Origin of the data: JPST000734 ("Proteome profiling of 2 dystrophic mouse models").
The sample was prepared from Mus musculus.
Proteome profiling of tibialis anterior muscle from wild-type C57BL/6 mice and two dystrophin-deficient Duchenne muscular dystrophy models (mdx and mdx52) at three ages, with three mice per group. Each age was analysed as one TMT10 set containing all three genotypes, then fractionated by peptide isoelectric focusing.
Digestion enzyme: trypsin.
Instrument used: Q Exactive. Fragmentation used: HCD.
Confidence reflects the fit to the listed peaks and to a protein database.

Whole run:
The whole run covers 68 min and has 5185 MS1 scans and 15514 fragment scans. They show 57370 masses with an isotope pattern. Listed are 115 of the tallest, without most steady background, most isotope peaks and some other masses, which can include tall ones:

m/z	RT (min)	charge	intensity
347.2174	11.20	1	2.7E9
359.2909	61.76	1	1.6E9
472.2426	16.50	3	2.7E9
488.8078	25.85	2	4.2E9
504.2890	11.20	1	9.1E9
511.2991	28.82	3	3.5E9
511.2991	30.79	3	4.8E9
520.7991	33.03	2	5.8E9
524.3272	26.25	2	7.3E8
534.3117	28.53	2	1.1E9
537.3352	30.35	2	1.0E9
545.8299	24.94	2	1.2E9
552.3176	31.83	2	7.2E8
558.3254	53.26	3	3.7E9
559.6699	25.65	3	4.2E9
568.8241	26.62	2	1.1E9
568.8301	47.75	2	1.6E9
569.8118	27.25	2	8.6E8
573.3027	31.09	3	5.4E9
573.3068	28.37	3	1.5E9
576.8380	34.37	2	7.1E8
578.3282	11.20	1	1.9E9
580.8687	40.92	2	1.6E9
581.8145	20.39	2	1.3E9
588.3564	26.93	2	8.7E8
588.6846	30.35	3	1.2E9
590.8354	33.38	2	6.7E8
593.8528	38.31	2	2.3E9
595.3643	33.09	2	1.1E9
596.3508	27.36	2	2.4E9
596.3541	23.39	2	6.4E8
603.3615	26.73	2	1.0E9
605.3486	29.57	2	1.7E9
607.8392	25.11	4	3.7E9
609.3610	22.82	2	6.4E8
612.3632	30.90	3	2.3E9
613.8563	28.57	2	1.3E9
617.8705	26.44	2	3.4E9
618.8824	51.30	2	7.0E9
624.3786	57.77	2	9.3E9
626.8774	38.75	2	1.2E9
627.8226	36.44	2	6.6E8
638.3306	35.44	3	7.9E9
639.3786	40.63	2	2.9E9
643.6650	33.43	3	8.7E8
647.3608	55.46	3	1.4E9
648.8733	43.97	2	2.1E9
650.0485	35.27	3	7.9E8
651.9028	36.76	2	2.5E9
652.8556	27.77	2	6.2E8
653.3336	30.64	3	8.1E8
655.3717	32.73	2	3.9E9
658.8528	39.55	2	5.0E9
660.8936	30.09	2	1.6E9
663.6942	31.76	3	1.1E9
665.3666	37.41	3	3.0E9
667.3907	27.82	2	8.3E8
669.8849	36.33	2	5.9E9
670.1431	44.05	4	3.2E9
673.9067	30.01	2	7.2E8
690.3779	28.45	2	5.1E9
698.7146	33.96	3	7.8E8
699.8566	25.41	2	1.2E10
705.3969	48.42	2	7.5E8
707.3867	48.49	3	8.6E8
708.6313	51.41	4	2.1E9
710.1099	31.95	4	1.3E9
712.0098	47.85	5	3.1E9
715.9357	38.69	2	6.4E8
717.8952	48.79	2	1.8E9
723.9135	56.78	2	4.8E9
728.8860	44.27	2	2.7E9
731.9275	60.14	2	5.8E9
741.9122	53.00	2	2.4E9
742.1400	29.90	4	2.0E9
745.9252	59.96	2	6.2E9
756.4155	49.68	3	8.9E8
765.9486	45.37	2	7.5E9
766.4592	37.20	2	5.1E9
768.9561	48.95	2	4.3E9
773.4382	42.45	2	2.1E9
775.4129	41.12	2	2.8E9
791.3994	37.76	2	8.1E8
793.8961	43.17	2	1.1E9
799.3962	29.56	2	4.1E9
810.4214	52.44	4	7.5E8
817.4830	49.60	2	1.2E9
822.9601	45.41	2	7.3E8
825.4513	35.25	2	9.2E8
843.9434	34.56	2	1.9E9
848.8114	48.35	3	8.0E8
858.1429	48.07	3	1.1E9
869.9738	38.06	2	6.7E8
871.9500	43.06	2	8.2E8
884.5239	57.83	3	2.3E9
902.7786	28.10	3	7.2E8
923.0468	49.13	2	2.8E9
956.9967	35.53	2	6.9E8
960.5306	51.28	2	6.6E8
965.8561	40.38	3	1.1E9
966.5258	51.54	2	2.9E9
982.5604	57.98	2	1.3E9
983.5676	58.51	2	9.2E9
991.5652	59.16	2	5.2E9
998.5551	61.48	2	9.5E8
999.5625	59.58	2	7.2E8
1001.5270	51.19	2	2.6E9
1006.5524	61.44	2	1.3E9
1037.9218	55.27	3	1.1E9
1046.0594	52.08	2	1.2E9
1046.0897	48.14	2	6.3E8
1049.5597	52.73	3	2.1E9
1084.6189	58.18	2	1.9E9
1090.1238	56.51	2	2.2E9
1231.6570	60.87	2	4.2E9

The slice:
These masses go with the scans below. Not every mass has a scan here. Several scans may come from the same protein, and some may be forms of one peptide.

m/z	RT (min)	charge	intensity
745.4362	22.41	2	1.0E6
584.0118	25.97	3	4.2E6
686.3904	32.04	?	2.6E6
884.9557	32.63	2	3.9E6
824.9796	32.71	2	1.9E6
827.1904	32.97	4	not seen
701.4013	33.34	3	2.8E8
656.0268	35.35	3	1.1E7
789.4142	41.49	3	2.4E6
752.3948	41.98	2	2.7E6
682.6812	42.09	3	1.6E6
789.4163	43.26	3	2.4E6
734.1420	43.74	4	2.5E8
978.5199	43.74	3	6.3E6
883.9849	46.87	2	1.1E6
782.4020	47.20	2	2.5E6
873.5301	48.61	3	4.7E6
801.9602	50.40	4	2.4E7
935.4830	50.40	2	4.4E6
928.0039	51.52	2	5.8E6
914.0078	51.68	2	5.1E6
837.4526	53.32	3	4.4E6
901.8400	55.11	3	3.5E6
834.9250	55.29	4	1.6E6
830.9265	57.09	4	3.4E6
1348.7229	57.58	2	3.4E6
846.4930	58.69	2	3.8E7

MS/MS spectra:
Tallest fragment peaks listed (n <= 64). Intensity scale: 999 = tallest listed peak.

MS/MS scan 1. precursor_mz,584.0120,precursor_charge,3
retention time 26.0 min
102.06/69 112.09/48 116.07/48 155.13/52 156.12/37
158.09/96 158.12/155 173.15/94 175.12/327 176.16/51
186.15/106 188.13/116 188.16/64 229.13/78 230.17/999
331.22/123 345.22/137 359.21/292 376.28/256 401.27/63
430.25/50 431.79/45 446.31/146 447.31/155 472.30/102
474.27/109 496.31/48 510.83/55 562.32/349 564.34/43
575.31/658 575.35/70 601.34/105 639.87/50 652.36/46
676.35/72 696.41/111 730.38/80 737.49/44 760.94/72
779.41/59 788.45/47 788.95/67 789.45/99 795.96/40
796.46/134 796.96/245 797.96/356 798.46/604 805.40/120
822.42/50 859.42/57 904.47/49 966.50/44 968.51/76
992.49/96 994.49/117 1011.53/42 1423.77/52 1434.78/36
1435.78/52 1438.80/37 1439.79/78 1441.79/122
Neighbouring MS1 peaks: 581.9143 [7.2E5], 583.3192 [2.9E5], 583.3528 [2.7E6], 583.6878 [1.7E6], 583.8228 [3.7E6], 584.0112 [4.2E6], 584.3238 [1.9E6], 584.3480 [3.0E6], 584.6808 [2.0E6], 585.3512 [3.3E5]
Top hit: [+229.1629]-Q[+0.9840]LEEESK[+229.1629]AK[+229.1629]
Posterior probability: 0.99
Could also be: -
Fragment matches: y1 at 376.28; y2 at 447.31; y4^2 at 446.31; y5^2 at 510.83; y6^2 at 575.35; y7^2 at 639.87; y8^2 at 696.41; b1 at 359.21; b2 at 472.30; b3 at 601.34; b4 at 730.38; b5 at 859.42; b7^2 at 652.36; a1 at 331.22; imm(E) at 102.06; cleaved tag at 230.17

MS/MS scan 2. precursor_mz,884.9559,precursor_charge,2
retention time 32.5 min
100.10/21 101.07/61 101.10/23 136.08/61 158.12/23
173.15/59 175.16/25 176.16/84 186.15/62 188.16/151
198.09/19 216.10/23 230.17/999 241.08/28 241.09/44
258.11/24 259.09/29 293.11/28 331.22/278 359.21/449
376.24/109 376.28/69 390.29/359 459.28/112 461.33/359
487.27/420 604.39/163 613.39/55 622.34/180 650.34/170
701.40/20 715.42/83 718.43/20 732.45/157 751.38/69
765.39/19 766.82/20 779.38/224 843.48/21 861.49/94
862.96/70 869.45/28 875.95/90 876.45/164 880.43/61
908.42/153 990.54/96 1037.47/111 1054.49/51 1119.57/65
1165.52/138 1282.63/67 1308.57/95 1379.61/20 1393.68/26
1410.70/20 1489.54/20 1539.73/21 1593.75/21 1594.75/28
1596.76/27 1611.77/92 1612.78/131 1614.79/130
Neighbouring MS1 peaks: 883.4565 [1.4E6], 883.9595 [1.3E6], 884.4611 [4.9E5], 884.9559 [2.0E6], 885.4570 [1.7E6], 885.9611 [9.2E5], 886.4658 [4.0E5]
Top hit: [+229.1629]-EQYEEEQEVK[+229.1629]
Posterior probability: 0.99
Could also be: -
Fragment matches: y1 at 376.28; y3 at 604.39; y4 at 732.45; y5 at 861.49; y6 at 990.54; y7 at 1119.57; y8 at 1282.63; y9 at 1410.70; b1 at 359.21; b2 at 487.27; b3 at 650.34; b4 at 779.38; b5 at 908.42; b6 at 1037.47; b7 at 1165.52; y4-17 at 715.42; y5-18 at 843.48; y9-17 at 1393.68; a1 at 331.22; a2 at 459.28; a3 at 622.34; a4 at 751.38; a5 at 880.43; precursor-18^2 at 875.95; precursor-17^2 at 876.45; int EE-18 at 241.08; int EQ at 258.11; int EE at 259.09; int YE at 293.11; imm(Q) at 101.07; imm(Y) at 136.08; cleaved tag at 230.17

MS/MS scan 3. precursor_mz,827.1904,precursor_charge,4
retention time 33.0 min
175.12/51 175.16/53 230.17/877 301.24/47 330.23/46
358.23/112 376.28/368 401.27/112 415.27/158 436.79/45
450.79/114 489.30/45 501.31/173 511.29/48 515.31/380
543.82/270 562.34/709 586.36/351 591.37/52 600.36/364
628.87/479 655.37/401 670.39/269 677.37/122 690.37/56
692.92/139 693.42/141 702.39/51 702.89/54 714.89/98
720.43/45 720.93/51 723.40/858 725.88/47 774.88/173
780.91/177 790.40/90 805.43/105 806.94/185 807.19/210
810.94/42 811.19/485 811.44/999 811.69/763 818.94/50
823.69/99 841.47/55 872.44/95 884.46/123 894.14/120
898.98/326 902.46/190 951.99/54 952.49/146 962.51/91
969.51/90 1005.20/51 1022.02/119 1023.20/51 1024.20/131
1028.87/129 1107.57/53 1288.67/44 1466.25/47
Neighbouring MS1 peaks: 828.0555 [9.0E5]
Top hit: [+229.1629]-QNK[+229.1629]AEGLGM[+15.9949]VNEDGTVINRQN[+0.9840]GEK[+229.1629]
Posterior probability: 0.98
Could also be: -
Fragment matches: y1 at 376.28; y3 at 562.34; y4 at 677.37; y5 at 805.43; y11^2 at 723.40; y12^2 at 780.91; y14^2 at 902.46; y15^2 at 951.99; b1 at 358.23; b3^2 at 415.27; b4^2 at 450.79; b5^2 at 515.31; b6^2 at 543.82; b7^2 at 600.36; b8^2 at 628.87; b9^2 at 702.39; y11-17^2 at 714.89; y23-17^2 at 1466.25; b17-17^2 at 1107.57; a1 at 330.23; precursor-64^4 at 811.19; cleaved tag at 230.17; b9^2 13C at 702.89; precursor-64^4 13C at 811.44; precursor-64^4 13C2 at 811.69

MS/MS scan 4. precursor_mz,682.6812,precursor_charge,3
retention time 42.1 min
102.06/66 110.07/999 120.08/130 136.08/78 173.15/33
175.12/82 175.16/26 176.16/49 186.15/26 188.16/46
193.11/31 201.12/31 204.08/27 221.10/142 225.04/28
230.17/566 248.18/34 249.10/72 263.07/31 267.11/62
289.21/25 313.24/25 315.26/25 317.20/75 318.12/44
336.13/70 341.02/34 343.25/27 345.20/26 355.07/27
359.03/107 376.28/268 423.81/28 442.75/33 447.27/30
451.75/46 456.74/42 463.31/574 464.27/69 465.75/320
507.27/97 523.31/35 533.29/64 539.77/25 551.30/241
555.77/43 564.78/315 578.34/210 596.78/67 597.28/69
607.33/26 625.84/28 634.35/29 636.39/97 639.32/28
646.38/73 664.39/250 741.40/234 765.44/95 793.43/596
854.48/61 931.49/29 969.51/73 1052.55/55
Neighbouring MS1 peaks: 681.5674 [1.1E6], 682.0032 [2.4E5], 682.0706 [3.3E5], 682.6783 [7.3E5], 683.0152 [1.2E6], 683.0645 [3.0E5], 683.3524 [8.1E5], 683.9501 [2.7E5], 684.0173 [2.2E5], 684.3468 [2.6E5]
Top hit: [+229.1629]-SFSLEHM[+15.9949]DIYDSK[+229.1629]
Posterior probability: 0.99
Could also be: -
Fragment matches: y1 at 376.28; y2 at 463.31; y3 at 578.34; y4 at 741.40; y5 at 854.48; y6 at 969.51; b1 at 317.20; b2 at 464.27; b3 at 551.30; b4 at 664.39; b5 at 793.43; b6^2 at 465.75; b8^2 at 596.78; y7-64 at 1052.55; b3-18 at 533.29; b4-18 at 646.38; b6-18^2 at 456.74; a1 at 289.21; a3 at 523.31; a4 at 636.39; a5 at 765.44; int SL at 201.12; int EH-18 at 249.10; int M[+15.9949]D at 263.07; int EH at 267.11; imm(E) at 102.06; imm(H) at 110.07; imm(F) at 120.08; imm(Y) at 136.08; cleaved tag at 230.17; b8^2 13C at 597.28

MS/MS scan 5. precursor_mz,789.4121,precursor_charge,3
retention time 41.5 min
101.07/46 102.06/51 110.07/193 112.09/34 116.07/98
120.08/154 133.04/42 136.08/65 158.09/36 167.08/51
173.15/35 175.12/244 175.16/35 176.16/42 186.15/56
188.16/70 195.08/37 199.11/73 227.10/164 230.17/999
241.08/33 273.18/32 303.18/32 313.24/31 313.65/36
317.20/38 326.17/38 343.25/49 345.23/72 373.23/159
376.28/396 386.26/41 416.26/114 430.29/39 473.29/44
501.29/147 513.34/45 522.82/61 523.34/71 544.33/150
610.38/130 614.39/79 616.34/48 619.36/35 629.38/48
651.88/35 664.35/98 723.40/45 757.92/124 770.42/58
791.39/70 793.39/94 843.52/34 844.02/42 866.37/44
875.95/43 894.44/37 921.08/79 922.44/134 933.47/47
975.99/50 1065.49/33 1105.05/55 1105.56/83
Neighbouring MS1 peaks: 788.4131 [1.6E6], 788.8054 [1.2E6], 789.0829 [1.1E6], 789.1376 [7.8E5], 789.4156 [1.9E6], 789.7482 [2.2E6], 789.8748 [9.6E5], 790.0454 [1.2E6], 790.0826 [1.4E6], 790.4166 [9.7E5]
Top hit: [+229.1629]-E[+14.0157]QYEEE[+14.0157]QEAK[+229.1629]AELQR
Posterior probability: 0.80
Could also be: [+229.1629]-E[+14.0157]QYEEEQE[+14.0157]AK[+229.1629]AELQR, 0.05; none of these, 0.15
Positional isomers that this scan does not fully resolve.
Fragment matches under the best match: y1 at 175.12; y2 at 303.18; y3 at 416.26; y5 at 616.34; y7^2 at 522.82; y13^2 at 933.47; b1 at 373.23; b2 at 501.29; b3 at 664.35; b4 at 793.39; b5 at 922.44; b6 at 1065.49; b10^2 at 875.95; b12^2 at 975.99; y1-17 at 158.09; a1 at 345.23; a2 at 473.29; a5 at 894.44; int EAK[+229.1629]A at 629.38; imm(Q) at 101.07; imm(E) at 102.06; imm(R-17) at 112.09; imm(Y) at 136.08; cleaved tag at 230.17

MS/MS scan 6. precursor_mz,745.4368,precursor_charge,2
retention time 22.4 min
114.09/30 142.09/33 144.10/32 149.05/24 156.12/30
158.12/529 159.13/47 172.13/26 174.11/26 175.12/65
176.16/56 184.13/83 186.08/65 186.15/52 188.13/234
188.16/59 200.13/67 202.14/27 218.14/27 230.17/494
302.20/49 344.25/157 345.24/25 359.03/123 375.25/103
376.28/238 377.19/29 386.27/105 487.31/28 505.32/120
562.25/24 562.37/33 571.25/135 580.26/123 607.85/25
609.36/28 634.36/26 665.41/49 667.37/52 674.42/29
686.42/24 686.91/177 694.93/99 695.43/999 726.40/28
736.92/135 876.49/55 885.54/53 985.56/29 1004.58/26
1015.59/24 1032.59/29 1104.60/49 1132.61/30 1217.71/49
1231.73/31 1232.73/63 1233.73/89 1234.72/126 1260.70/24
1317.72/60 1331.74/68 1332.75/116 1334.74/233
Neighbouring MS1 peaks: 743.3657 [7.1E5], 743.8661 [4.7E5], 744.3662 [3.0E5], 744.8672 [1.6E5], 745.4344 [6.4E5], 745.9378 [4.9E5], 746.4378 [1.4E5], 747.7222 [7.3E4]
Top hit: [+229.1629]-RK[+100.0160]ELEEK[+229.1629]
Posterior probability: 0.40
Could also be: none of these, 0.60
Fragment matches: y1 at 376.28; y2 at 505.32; y3 at 634.36; y5 at 876.49; y6 at 1104.60; b1 at 386.27; b5 at 985.56; y2-18 at 487.31; b3-17 at 726.40; precursor-17^2 at 736.92; cleaved tag at 230.17

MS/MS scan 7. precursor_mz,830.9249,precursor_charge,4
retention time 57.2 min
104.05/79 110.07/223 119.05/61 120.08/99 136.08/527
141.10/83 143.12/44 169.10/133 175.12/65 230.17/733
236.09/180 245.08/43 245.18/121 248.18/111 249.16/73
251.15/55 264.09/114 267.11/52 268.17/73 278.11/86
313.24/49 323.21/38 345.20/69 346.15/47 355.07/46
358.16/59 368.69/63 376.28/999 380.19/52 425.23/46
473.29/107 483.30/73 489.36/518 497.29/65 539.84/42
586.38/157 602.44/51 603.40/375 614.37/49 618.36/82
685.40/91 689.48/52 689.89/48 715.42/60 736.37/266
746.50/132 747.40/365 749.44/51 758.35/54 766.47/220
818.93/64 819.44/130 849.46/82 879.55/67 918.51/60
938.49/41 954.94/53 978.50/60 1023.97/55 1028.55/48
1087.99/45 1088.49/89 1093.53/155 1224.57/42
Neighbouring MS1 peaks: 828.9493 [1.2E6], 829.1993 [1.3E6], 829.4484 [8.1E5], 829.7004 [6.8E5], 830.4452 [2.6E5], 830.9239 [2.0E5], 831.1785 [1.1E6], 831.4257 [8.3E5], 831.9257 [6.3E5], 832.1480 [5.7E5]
Top hit: [+229.1629]-YDK[+100.0160]IEDMAMMTHLHEPAVLYNLK[+229.1629]
Posterior probability: 0.90
Could also be: -
Fragment matches: y1 at 376.28; y2 at 489.36; y2^2 at 245.18; y3 at 603.40; y4 at 766.47; y5 at 879.55; b3 at 736.37; b3^2 at 368.69; b4 at 849.46; b4^2 at 425.23; b5 at 978.50; b6 at 1093.53; b7 at 1224.57; b13^2 at 954.94; b15^2 at 1087.99; y3-17 at 586.38; y4-17 at 749.44; int PA-28 at 141.10; int PA at 169.10; int ED at 245.08; int HL at 251.15; int HE at 267.11; int PAV at 268.17; int YN at 278.11; int IED at 358.16; int LHE at 380.19; imm(M) at 104.05; imm(H) at 110.07; imm(Y) at 136.08; cleaved tag at 230.17; b15^2 13C at 1088.49

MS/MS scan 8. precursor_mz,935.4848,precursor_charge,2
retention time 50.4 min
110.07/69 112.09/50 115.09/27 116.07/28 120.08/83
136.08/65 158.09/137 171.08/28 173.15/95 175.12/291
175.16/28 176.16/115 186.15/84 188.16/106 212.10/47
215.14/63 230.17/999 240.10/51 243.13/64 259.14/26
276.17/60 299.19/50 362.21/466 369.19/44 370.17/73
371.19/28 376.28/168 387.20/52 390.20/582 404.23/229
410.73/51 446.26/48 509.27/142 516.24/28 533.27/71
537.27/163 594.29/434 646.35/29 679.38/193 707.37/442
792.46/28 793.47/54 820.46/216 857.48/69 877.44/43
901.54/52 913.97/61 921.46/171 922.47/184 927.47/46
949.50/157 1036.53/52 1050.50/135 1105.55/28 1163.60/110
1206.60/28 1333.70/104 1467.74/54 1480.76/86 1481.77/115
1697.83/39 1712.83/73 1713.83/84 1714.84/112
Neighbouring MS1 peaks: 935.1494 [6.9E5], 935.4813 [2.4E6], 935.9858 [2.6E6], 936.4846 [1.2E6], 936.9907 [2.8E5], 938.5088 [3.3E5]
Top hit: [+229.1629]-C[+57.0215]FGLIESSTLEQTR
Posterior probability: 0.99
Could also be: -
Fragment matches: y1 at 175.12; y2 at 276.17; y3 at 404.23; y4 at 533.27; y5 at 646.35; y8 at 921.46; y9 at 1050.50; y10 at 1163.60; y12 at 1333.70; y13 at 1480.76; b1 at 390.20; b2 at 537.27; b3 at 594.29; b4 at 707.37; b5 at 820.46; b6 at 949.50; b7 at 1036.53; y1-17 at 158.09; y2-17 at 259.14; y3-17 at 387.20; y4-17 at 516.24; b8-18 at 1105.55; b9-18 at 1206.60; a1 at 362.21; a2 at 509.27; a4 at 679.38; a5 at 792.46; int TL at 215.14; int IE at 243.13; int LEQ at 371.19; imm(R-17) at 112.09; imm(F) at 120.08; cleaved tag at 230.17; y8 13C at 922.47; y13 13C at 1481.77

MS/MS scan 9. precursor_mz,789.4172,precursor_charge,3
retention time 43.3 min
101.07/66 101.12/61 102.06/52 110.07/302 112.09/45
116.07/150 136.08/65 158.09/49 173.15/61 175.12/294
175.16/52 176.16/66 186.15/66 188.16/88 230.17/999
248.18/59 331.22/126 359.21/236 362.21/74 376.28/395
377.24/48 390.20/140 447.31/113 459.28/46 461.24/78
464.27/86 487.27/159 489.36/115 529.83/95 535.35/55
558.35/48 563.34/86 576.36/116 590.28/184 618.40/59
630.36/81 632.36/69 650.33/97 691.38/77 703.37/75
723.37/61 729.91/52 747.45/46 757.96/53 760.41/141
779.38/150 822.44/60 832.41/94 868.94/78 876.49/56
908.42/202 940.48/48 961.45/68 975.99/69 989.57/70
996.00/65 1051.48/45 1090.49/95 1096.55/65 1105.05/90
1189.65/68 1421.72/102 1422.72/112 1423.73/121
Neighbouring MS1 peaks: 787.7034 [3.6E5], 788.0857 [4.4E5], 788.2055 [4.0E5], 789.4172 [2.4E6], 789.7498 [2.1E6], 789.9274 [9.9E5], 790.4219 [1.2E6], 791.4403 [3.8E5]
Top hit: [+229.1629]-EQYEEE[+14.0157]QEAK[+229.1629]AE[+14.0157]LQR
Posterior probability: 0.85
Could also be: none of these, 0.15
Fragment matches: y1 at 175.12; y5 at 630.36; y7^2 at 529.83; y10^2 at 729.91; y13^2 at 940.48; b1 at 359.21; b2 at 487.27; b3 at 650.33; b4 at 779.38; b5 at 908.42; b6 at 1051.48; b10^2 at 868.94; b12^2 at 975.99; b14^2 at 1096.55; y1-17 at 158.09; y14-17^2 at 996.00; a1 at 331.22; a2 at 459.28; int EAK[+229.1629] at 558.35; imm(Q) at 101.07; imm(E) at 102.06; imm(R-17) at 112.09; imm(Y) at 136.08; cleaved tag at 230.17

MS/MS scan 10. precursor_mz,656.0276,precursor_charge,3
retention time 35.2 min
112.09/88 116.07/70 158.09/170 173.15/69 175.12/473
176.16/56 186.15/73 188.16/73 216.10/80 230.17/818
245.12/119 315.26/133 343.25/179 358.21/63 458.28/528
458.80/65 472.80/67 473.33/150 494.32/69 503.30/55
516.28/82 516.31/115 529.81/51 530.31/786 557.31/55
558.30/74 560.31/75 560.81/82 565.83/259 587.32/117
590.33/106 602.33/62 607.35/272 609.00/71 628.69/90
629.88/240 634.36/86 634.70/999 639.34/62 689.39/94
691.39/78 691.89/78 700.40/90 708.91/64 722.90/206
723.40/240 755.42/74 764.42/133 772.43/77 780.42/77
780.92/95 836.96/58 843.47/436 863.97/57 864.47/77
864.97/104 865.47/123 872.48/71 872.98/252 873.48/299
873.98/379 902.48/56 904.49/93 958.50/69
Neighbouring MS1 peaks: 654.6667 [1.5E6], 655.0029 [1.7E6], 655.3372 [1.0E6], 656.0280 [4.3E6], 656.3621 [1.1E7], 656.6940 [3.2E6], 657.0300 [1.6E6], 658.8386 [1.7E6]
Top hit: [+229.1629]-LDEK[+229.1629]DAM[+15.9949]VSQLSR
Posterior probability: 0.99
Could also be: -
Fragment matches: y1 at 175.12; y4 at 503.30; y5 at 590.33; y6 at 689.39; b1 at 343.25; b2 at 458.28; b3 at 587.32; b4^2 at 472.80; b5^2 at 530.31; b6^2 at 565.83; b7^2 at 639.34; y1-17 at 158.09; y2-17 at 245.12; y3-17 at 358.21; y7-64 at 772.43; y8-64 at 843.47; y9-64 at 958.50; a1 at 315.26; precursor-64^3 at 634.70; int DEK[+229.1629] at 602.33; imm(R-17) at 112.09; cleaved tag at 230.17

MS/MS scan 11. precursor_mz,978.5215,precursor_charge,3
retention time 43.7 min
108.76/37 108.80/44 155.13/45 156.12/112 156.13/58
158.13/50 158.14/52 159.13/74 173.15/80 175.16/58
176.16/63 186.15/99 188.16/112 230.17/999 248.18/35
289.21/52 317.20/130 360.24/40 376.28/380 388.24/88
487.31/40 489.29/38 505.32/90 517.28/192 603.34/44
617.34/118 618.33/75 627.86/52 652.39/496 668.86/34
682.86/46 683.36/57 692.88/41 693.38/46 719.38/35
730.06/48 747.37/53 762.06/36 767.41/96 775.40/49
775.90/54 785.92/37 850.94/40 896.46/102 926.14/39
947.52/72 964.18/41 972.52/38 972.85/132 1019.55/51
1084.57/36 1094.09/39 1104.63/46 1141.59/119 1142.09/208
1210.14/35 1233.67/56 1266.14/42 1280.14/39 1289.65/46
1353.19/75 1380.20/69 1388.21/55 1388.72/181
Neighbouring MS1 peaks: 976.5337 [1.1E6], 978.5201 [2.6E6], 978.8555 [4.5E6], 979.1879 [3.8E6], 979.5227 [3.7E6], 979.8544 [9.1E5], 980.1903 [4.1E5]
Top hit: [+229.1629]-SAETEK[+229.1629]EMANMK[+229.1629]EDFEK[+229.1629]
Posterior probability: 0.99
Could also be: -
Fragment matches: y1 at 376.28; y2 at 505.32; y3 at 652.39; y4 at 767.41; y5 at 896.46; y7^2 at 692.88; y10^2 at 850.94; y12^2 at 1094.09; b1 at 317.20; b2 at 388.24; b3 at 517.28; b4 at 618.33; b5 at 747.37; b6 at 1104.63; b7 at 1233.67; b7^2 at 617.34; b8^2 at 682.86; b10^2 at 775.40; b12^2 at 1019.55; b14^2 at 1141.59; y2-18 at 487.31; a1 at 289.21; a2 at 360.24; a3 at 489.29; a5 at 719.38; precursor-18^3 at 972.52; precursor-17^3 at 972.85; cleaved tag at 230.17; b8^2 13C at 683.36; y7^2 13C at 693.38; b10^2 13C at 775.90; b14^2 13C at 1142.09

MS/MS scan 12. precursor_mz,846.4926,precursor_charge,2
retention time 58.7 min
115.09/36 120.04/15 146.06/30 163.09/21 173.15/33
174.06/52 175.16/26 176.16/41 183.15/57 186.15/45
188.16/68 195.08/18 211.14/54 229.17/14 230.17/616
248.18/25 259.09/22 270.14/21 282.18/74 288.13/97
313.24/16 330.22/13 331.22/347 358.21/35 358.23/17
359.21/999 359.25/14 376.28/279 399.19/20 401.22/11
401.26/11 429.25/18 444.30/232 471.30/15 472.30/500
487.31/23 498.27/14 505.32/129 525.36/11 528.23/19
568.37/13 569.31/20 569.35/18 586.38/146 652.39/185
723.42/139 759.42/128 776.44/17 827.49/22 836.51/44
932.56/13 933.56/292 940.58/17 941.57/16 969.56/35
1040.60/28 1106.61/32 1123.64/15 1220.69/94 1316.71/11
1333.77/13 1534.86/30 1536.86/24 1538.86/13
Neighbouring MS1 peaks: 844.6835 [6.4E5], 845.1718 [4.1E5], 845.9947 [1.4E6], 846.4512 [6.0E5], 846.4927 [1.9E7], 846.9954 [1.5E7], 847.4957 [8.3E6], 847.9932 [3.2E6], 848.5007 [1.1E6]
Top hit: [+229.1629]-ELPW[+3.9949]PLAFEK[+229.1629]
Posterior probability: 0.90
Could also be: -
Fragment matches: y1 at 376.28; y2 at 505.32; y3 at 652.39; y4 at 723.42; y5 at 836.51; y6 at 933.56; y7 at 1123.64; y8 at 1220.69; y9 at 1333.77; b1 at 359.21; b2 at 472.30; b3 at 569.35; b4 at 759.42; b6 at 969.56; b7 at 1040.60; b9 at 1316.71; y1-17 at 359.25; y2-18 at 487.31; y7-17 at 1106.61; a1 at 331.22; a2 at 444.30; a6 at 941.57; int LP-28 at 183.15; int LP at 211.14; int PLA at 282.18; int PW[+3.9949] at 288.13; int LPW[+3.9949] at 401.22; int PLAF at 429.25; int LPW[+3.9949]P at 498.27; int PW[+3.9949]PLA at 569.31; cleaved tag at 230.17

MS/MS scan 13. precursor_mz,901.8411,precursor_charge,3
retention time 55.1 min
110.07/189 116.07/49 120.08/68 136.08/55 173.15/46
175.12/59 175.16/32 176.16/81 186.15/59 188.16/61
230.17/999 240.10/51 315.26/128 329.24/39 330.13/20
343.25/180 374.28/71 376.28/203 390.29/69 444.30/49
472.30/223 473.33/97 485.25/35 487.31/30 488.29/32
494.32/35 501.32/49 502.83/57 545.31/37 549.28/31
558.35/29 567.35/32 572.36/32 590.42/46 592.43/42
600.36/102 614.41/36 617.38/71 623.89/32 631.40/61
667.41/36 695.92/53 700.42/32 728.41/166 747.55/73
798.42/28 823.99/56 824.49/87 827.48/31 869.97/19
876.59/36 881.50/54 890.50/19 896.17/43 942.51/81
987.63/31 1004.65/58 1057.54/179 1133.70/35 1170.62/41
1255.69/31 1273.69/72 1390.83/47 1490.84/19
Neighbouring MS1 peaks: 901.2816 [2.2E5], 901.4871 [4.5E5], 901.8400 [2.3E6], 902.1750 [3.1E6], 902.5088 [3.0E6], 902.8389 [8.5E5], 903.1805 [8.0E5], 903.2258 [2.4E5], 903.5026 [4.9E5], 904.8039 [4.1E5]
Top hit: [+229.1629]-LEQQVDDLE[+14.0157]GSLEQE[+14.0157]K[+229.1629]K[+229.1629]
Posterior probability: 0.90
Could also be: -
Fragment matches: y1 at 376.28; y3 at 876.59; y4 at 1004.65; y4^2 at 502.83; y5 at 1133.70; y5^2 at 567.35; y6^2 at 623.89; y7^2 at 667.41; y8 at 1390.83; y8^2 at 695.92; y10^2 at 823.99; y11^2 at 881.50; b1 at 343.25; b2 at 472.30; b3 at 600.36; b4 at 728.41; b5 at 827.48; b6 at 942.51; b7 at 1057.54; b8 at 1170.62; y4-17^2 at 494.32; y5-18^2 at 558.35; a1 at 315.26; a2 at 444.30; a3 at 572.36; a4 at 700.42; precursor-17^3 at 896.17; int VDD at 330.13; int E[+14.0157]K[+229.1629]-28 at 473.33; int E[+14.0157]K[+229.1629] at 501.32; cleaved tag at 230.17; y10^2 13C at 824.49

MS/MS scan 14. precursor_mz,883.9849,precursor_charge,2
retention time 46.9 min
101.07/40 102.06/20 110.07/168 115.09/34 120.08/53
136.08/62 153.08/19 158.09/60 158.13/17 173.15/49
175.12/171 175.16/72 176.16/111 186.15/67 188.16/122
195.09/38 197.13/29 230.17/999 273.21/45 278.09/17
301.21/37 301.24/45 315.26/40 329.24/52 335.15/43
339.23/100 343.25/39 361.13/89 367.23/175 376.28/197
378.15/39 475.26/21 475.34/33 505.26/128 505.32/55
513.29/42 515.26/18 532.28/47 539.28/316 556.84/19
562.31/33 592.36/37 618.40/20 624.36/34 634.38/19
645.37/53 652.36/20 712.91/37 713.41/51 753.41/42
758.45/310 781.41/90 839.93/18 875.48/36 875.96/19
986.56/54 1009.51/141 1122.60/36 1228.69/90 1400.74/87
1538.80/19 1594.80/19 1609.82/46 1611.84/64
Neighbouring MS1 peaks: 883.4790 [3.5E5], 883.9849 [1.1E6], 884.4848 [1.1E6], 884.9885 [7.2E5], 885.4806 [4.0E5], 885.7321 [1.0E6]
Top hit: [+229.1629]-HGDLELDILGAQTR
Posterior probability: 0.99
Could also be: -
Fragment matches: y1 at 175.12; y4 at 475.26; y5 at 532.28; y6 at 645.37; y7 at 758.45; y9 at 986.56; y11 at 1228.69; y13 at 1400.74; b1 at 367.23; b3 at 539.28; b4 at 652.36; b5 at 781.41; b7 at 1009.51; b7^2 at 505.26; b8 at 1122.60; y1-17 at 158.09; y5-17 at 515.26; a1 at 339.23; a4 at 624.36; a5 at 753.41; precursor-17^2 at 875.48; imm(Q) at 101.07; imm(E) at 102.06; imm(H) at 110.07; cleaved tag at 230.17

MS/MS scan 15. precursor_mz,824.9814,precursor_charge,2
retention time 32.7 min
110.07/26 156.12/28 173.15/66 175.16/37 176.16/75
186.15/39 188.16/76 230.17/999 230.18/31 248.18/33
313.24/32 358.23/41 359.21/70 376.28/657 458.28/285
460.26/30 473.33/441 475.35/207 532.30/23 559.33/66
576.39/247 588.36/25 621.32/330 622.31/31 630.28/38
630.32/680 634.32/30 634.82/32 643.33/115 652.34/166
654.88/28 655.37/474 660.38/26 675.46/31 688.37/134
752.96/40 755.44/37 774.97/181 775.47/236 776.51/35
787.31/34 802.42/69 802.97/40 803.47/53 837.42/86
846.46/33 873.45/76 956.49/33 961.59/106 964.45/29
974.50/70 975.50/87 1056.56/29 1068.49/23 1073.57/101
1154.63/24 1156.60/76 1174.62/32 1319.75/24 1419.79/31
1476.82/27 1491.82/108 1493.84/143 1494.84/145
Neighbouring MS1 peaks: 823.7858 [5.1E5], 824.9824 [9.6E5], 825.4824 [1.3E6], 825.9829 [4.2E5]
Top hit: [+229.1629]-K[+100.0160]TEGGATVTVK[+229.1629]
Posterior probability: 0.90
Could also be: -
Fragment matches: y1 at 376.28; y2 at 475.35; y3 at 576.39; y4 at 675.46; y5 at 776.51; y8 at 961.59; b1 at 458.28; b2 at 559.33; b3 at 688.37; b5 at 802.42; b6 at 873.45; b7 at 974.50; b8 at 1073.57; b9 at 1174.62; b7-18 at 956.49; b9-18 at 1156.60; a3 at 660.38; cleaved tag at 230.17

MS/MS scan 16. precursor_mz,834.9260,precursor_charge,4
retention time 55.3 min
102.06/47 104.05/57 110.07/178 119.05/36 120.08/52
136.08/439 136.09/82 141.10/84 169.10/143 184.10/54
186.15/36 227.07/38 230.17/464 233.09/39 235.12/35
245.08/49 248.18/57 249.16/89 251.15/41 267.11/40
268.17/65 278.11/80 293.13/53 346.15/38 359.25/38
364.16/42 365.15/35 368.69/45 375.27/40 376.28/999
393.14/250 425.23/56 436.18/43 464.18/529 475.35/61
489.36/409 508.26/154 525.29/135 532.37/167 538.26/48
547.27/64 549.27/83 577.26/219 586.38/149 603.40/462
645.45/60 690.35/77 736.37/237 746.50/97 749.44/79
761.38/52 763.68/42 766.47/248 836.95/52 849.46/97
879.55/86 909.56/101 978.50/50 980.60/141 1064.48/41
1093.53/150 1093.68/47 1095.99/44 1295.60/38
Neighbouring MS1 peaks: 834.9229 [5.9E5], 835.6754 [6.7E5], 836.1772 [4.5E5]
Top hit: [+229.1629]-YDK[+100.0160]IEDMAM[+15.9949]MTHLHEPAVLYNLK[+229.1629]
Posterior probability: 0.40
Could also be: [+229.1629]-YDK[+100.0160]IEDMAMM[+15.9949]THLHEPAVLYNLK[+229.1629], 0.40; [+229.1629]-YDK[+100.0160]IEDM[+15.9949]AMMTHLHEPAVLYNLK[+229.1629], 0.05; none of these, 0.15
Positional isomers that this scan does not fully resolve.
Fragment matches under the best match: y1 at 376.28; y2 at 489.36; y3 at 603.40; y4 at 766.47; y5 at 879.55; b2 at 508.26; b3 at 736.37; b3^2 at 368.69; b4 at 849.46; b4^2 at 425.23; b5 at 978.50; b6 at 1093.53; b6^2 at 547.27; b8 at 1295.60; b15^2 at 1095.99; y1-17 at 359.25; y3-17 at 586.38; y4-17 at 749.44; b6-18^2 at 538.26; int PA-28 at 141.10; int PA at 169.10; int ED-18 at 227.07; int ED at 245.08; int HL at 251.15; int HE at 267.11; int PAV at 268.17; int YN at 278.11; int HEP-18 at 346.15; int HEP at 364.16; imm(E) at 102.06; imm(M) at 104.05; imm(H) at 110.07; imm(Y) at 136.08; cleaved tag at 230.17

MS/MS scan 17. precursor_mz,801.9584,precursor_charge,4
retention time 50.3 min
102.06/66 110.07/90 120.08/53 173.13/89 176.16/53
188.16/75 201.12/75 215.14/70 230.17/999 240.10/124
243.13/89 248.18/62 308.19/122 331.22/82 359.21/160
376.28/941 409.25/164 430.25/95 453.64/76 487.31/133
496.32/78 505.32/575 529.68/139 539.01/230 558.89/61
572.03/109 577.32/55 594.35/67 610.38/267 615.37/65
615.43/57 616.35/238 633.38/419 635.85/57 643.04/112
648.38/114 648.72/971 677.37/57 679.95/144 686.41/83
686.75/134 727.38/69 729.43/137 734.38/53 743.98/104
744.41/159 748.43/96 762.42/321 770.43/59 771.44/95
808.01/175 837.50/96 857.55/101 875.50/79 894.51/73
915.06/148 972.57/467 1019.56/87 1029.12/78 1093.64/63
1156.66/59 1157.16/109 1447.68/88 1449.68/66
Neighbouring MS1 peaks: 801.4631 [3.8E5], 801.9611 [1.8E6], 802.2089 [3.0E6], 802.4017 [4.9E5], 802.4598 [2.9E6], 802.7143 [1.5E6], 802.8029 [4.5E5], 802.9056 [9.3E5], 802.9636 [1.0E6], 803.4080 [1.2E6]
Top hit: [+229.1629]-AK[+229.1629]TK[+229.1629]LEQQVDDLEGSLEQEK[+229.1629]
Posterior probability: 0.99
Could also be: -
Fragment matches: y1 at 376.28; y2 at 505.32; y3 at 633.38; y4 at 762.42; y5 at 875.50; y7 at 1019.56; b4^2 at 558.89; b5^2 at 615.43; b6^2 at 679.95; b6^3 at 453.64; b7^2 at 743.98; b7^3 at 496.32; b8^2 at 808.01; b8^3 at 539.01; b9^2 at 857.55; b9^3 at 572.03; b10^2 at 915.06; b10^3 at 610.38; b11^2 at 972.57; b11^3 at 648.72; b12^2 at 1029.12; b12^3 at 686.41; b13^2 at 1093.64; b13^3 at 729.43; b14^3 at 748.43; y2-18 at 487.31; y3-18 at 615.37; y3-17 at 616.35; y3-18^2 at 308.19; y4-18 at 744.41; b15-18^2 at 1156.66; int SL-28 at 173.13; int SL at 201.12; int LE-28 at 215.14; int LE at 243.13; imm(E) at 102.06; cleaved tag at 230.17; b12^3 13C at 686.75; b15-18^2 13C at 1157.16

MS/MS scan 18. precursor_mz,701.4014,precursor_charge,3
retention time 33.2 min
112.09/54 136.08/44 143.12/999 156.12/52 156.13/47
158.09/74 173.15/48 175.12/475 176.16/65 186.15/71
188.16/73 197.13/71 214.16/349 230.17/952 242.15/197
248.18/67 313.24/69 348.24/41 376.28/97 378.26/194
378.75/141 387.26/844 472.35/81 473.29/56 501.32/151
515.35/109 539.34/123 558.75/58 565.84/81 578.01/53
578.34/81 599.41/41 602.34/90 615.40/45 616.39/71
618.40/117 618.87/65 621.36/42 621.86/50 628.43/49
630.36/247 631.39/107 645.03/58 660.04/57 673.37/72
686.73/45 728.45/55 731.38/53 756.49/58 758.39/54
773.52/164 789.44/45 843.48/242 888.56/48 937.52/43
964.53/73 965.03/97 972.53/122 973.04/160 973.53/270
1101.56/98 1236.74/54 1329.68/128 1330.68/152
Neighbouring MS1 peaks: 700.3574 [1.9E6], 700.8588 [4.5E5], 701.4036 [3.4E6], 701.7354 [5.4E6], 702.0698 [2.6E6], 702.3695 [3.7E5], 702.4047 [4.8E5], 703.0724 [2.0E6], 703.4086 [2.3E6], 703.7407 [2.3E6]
Top hit: [+229.1629]-ALE[+14.0157]EANTELENK[+229.1629]IR
Posterior probability: 0.20
Could also be: [+229.1629]-ALEE[+14.0157]ANTELENK[+229.1629]IR, 0.15; none of these, 0.65
Positional isomers that this scan does not fully resolve.
Fragment matches under the best match: y1 at 175.12; y6^2 at 501.32; y7^2 at 565.84; b7 at 972.53; b8 at 1101.56; y1-17 at 158.09; y3-17 at 628.43; b3-18 at 539.34; imm(R-17) at 112.09; cleaved tag at 230.17

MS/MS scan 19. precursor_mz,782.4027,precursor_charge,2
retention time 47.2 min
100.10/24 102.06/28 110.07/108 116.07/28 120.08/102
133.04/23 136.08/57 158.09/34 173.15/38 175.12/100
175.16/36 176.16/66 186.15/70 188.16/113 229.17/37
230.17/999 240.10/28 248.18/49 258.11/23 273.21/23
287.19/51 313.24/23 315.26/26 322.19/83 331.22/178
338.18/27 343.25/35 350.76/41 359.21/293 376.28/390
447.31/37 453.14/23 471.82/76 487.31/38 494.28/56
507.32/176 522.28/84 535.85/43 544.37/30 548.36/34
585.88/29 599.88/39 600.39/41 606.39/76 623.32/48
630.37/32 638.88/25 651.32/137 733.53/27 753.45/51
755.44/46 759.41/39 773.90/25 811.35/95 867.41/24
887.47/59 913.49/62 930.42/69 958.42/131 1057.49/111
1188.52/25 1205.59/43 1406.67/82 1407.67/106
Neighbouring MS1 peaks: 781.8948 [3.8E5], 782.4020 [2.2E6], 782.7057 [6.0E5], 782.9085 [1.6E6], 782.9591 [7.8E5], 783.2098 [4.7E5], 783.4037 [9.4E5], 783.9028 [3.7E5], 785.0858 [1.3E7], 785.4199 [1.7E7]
Top hit: [+229.1629]-EYEC[+57.0215]FVMK[+229.1629]
Posterior probability: 0.99
Could also be: -
Fragment matches: y1 at 376.28; y2 at 507.32; y3 at 606.39; y4 at 753.45; y5 at 913.49; y7 at 1205.59; b1 at 359.21; b2 at 522.28; b3 at 651.32; b4 at 811.35; b5 at 958.42; b6 at 1057.49; b7 at 1188.52; a1 at 331.22; a2 at 494.28; a3 at 623.32; a5 at 930.42; int YEC[+57.0215] at 453.14; imm(E) at 102.06; imm(F) at 120.08; imm(C(cam)) at 133.04; imm(Y) at 136.08; cleaved tag at 230.17

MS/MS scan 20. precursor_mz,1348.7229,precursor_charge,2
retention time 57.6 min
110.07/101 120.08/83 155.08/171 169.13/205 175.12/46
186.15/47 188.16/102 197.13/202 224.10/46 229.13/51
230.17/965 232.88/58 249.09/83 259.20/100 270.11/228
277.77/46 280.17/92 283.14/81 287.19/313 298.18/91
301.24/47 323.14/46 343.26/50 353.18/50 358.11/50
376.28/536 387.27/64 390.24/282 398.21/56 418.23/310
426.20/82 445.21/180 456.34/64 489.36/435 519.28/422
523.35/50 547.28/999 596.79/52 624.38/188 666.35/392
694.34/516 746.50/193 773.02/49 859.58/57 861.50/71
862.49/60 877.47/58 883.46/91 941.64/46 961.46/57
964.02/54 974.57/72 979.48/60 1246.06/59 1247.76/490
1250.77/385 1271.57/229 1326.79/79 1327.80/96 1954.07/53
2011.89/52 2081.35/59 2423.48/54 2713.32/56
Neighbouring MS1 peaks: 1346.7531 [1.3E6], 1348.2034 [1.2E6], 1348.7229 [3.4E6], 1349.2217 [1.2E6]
Top hit: [+229.1629]-GMEFPSTYEVGPGQQLGSILK[+229.1629]
Posterior probability: 0.99
Could also be: -
Fragment matches: y1 at 376.28; y2 at 489.36; y5 at 746.50; y6 at 859.58; y11 at 1326.79; b1 at 287.19; b2 at 418.23; b3 at 547.28; b4 at 694.34; b7 at 979.48; b9 at 1271.57; b7-18 at 961.46; a1 at 259.20; a2 at 390.24; a3 at 519.28; a4 at 666.35; int GP at 155.08; int PGQ at 283.14; imm(F) at 120.08; cleaved tag at 230.17; y11 13C at 1327.80

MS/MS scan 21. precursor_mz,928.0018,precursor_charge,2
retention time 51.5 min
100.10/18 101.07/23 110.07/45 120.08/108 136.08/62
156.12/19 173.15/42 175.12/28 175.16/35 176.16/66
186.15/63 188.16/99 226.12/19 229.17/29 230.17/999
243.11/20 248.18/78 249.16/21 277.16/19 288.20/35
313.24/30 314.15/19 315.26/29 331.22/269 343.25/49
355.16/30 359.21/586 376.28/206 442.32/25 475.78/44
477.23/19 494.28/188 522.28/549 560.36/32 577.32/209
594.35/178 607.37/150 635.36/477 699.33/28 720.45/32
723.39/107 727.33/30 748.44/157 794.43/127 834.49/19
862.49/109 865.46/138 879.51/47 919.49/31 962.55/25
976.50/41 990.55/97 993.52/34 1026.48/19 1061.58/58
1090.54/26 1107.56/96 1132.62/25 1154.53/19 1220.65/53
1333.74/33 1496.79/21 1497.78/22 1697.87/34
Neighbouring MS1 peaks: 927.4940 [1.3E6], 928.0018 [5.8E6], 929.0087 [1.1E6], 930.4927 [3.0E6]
Top hit: [+229.1629]-EYLLNQAAEW[+31.9898]K[+229.1629]
Posterior probability: 0.90
Could also be: -
Fragment matches: y1 at 376.28; y2 at 594.35; y3 at 723.39; y4 at 794.43; y5 at 865.46; y6 at 993.52; y7 at 1107.56; y8 at 1220.65; y9 at 1333.74; y10 at 1496.79; b1 at 359.21; b2 at 522.28; b3 at 635.36; b4 at 748.44; b5 at 862.49; b6 at 990.55; b7 at 1061.58; b8 at 1132.62; y2-17 at 577.32; y6-17 at 976.50; y7-17 at 1090.54; a1 at 331.22; a2 at 494.28; a3 at 607.37; a4 at 720.45; a5 at 834.49; a6 at 962.55; precursor-17^2 at 919.49; int NQ at 243.11; int YL-28 at 249.16; int YL at 277.16; int NQA at 314.15; imm(Q) at 101.07; imm(Y) at 136.08; cleaved tag at 230.17

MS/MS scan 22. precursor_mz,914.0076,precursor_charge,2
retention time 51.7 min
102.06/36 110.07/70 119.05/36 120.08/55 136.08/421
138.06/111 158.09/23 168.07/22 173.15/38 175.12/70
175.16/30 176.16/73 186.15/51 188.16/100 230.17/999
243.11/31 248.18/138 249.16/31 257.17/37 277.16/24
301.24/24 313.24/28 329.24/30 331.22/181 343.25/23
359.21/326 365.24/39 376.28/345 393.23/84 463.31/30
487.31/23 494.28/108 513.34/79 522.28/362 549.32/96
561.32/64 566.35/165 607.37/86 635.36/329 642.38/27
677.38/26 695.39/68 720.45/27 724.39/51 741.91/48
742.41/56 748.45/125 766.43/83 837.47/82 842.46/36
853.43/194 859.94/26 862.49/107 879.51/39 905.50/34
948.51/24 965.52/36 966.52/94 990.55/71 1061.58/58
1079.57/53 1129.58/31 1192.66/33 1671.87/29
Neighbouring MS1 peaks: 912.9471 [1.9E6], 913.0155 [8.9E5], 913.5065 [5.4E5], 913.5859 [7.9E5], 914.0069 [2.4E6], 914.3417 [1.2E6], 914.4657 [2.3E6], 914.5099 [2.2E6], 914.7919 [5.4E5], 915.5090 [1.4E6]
Relative to scan 21, this peptide measures about 27.99 Da lighter. The peaks in common include scan 21's b1, b2, b3, b4, b5, b6, b7 and y1. Shifted by that mass: that scan's y2 to 566.35, y3 to 695.39, y4 to 766.43, y5 to 837.47, y6 to 965.52.
Top hit: [+229.1629]-EYLLNQAAEW[+3.9949]K[+229.1629]
Posterior probability: 0.90
Could also be: -
Fragment matches: y1 at 376.28; y2 at 566.35; y3 at 695.39; y4 at 766.43; y5 at 837.47; y6 at 965.52; y7 at 1079.57; y8 at 1192.66; b1 at 359.21; b2 at 522.28; b3 at 635.36; b4 at 748.45; b5 at 862.49; b6 at 990.55; b7 at 1061.58; y2-17 at 549.32; y3-18 at 677.38; y6-17 at 948.51; a1 at 331.22; a2 at 494.28; a3 at 607.37; a4 at 720.45; precursor-17^2 at 905.50; int NQ at 243.11; int YL-28 at 249.16; int YL at 277.16; imm(E) at 102.06; imm(Y) at 136.08; cleaved tag at 230.17

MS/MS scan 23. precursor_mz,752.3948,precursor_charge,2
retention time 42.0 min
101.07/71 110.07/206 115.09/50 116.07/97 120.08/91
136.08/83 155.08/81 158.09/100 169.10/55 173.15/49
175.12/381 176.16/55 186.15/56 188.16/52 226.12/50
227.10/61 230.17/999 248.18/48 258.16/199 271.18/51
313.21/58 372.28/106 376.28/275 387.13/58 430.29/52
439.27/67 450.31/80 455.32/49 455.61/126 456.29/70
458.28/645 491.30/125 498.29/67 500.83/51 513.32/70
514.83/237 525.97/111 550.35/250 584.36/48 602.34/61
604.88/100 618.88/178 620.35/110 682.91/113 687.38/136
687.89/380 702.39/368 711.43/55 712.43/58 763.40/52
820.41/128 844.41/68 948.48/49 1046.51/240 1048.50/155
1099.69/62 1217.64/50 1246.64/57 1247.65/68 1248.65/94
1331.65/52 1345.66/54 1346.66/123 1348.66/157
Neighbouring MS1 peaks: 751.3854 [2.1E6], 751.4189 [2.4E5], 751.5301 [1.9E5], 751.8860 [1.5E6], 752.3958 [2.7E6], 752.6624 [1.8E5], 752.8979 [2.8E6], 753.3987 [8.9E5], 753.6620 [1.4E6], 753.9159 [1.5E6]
Top hit: [+229.1629]-K[+100.0160]PEC[+57.0215]FGPALR
Posterior probability: 0.90
Could also be: -
Fragment matches: y1 at 175.12; y4 at 456.29; y5 at 513.32; y7 at 820.41; y9 at 1046.51; b1 at 458.28; b4 at 844.41; b6 at 1048.50; y1-17 at 158.09; y2-17 at 271.18; y4-17 at 439.27; a1 at 430.29; int GPA at 226.12; int PEC[+57.0215] at 387.13; imm(F) at 120.08; cleaved tag at 230.17

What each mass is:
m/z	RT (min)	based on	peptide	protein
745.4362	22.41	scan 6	[+229.1629]-RK[+100.0160]ELEEK[+229.1629] (only a guess)	Myh4 (or a close relative), if the peptide is right
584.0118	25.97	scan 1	[+229.1629]-Q[+0.9840]LEEESK[+229.1629]AK[+229.1629]	Myh4 (or a close relative)
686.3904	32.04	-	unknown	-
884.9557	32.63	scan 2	[+229.1629]-EQYEEEQEVK[+229.1629]	a variant or close relative of Myh4
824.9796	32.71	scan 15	[+229.1629]-K[+100.0160]TEGGATVTVK[+229.1629]	Myh4
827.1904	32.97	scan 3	[+229.1629]-QNK[+229.1629]AEGLGM[+15.9949]VNEDGTVINRQN[+0.9840]GEK[+229.1629]	Ryr1
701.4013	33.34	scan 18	[+229.1629]-ALE[+14.0157]EANTELENK[+229.1629]IR (only a guess)	-
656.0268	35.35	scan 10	[+229.1629]-LDEK[+229.1629]DAM[+15.9949]VSQLSR	Myh4
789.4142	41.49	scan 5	[+229.1629]-E[+14.0157]QYEEE[+14.0157]QEAK[+229.1629]AELQR (site uncertain)	Myh4 (or a close relative)
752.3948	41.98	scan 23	[+229.1629]-K[+100.0160]PEC[+57.0215]FGPALR	Ryr1
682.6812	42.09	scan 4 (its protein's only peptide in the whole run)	[+229.1629]-SFSLEHM[+15.9949]DIYDSK[+229.1629]	Enpp5 (rests on one peptide)
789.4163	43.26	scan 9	[+229.1629]-EQYEEE[+14.0157]QEAK[+229.1629]AE[+14.0157]LQR	Myh4 (or a close relative)
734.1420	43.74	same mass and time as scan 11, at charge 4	[+229.1629]-SAETEK[+229.1629]EMANMK[+229.1629]EDFEK[+229.1629]	Myh4
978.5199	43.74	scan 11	[+229.1629]-SAETEK[+229.1629]EMANMK[+229.1629]EDFEK[+229.1629]	Myh4
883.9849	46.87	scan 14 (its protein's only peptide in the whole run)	[+229.1629]-HGDLELDILGAQTR	Cspg4 (rests on one peptide)
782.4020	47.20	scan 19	[+229.1629]-EYEC[+57.0215]FVMK[+229.1629]	Txlnb
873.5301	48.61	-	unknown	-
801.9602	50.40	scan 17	[+229.1629]-AK[+229.1629]TK[+229.1629]LEQQVDDLEGSLEQEK[+229.1629]	Myh4 (or a close relative)
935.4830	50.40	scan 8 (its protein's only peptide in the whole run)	[+229.1629]-C[+57.0215]FGLIESSTLEQTR	Psme4 (rests on one peptide)
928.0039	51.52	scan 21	[+229.1629]-EYLLNQAAEW[+31.9898]K[+229.1629]	Txlnb
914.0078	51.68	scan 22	[+229.1629]-EYLLNQAAEW[+3.9949]K[+229.1629]	Txlnb
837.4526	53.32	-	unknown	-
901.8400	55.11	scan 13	[+229.1629]-LEQQVDDLE[+14.0157]GSLEQE[+14.0157]K[+229.1629]K[+229.1629]	Myh4 (or a close relative)
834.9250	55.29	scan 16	[+229.1629]-YDK[+100.0160]IEDMAM[+15.9949]MTHLHEPAVLYNLK[+229.1629] (site uncertain)	Myh4 (or a close relative)
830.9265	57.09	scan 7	[+229.1629]-YDK[+100.0160]IEDMAMMTHLHEPAVLYNLK[+229.1629]	Myh4 (or a close relative)
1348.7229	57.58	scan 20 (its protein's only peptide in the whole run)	[+229.1629]-GMEFPSTYEVGPGQQLGSILK[+229.1629]	Mcat (rests on one peptide)
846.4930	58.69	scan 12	[+229.1629]-ELPW[+3.9949]PLAFEK[+229.1629]	Dpp3

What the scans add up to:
- Scans 1, 2, 5, 7, 9, 10, 11, 13, 15, 16 and 17: 9 peptides of Myosin-4 (Myh4, Q5SX39) or of its close relatives. Scan 6 may belong here too.
- Scans 3 and 23: 2 peptides of Ryanodine receptor 1 (Ryr1, E9PZQ0). These scans cover residues 2361-2370 and 3853-3876 of its 5035 residues.
- Scans 19, 21 and 22: 2 peptides of Beta-taxilin (Txlnb, Q8VBT1). These scans cover residues 336-346 and 432-439 of its 685 residues.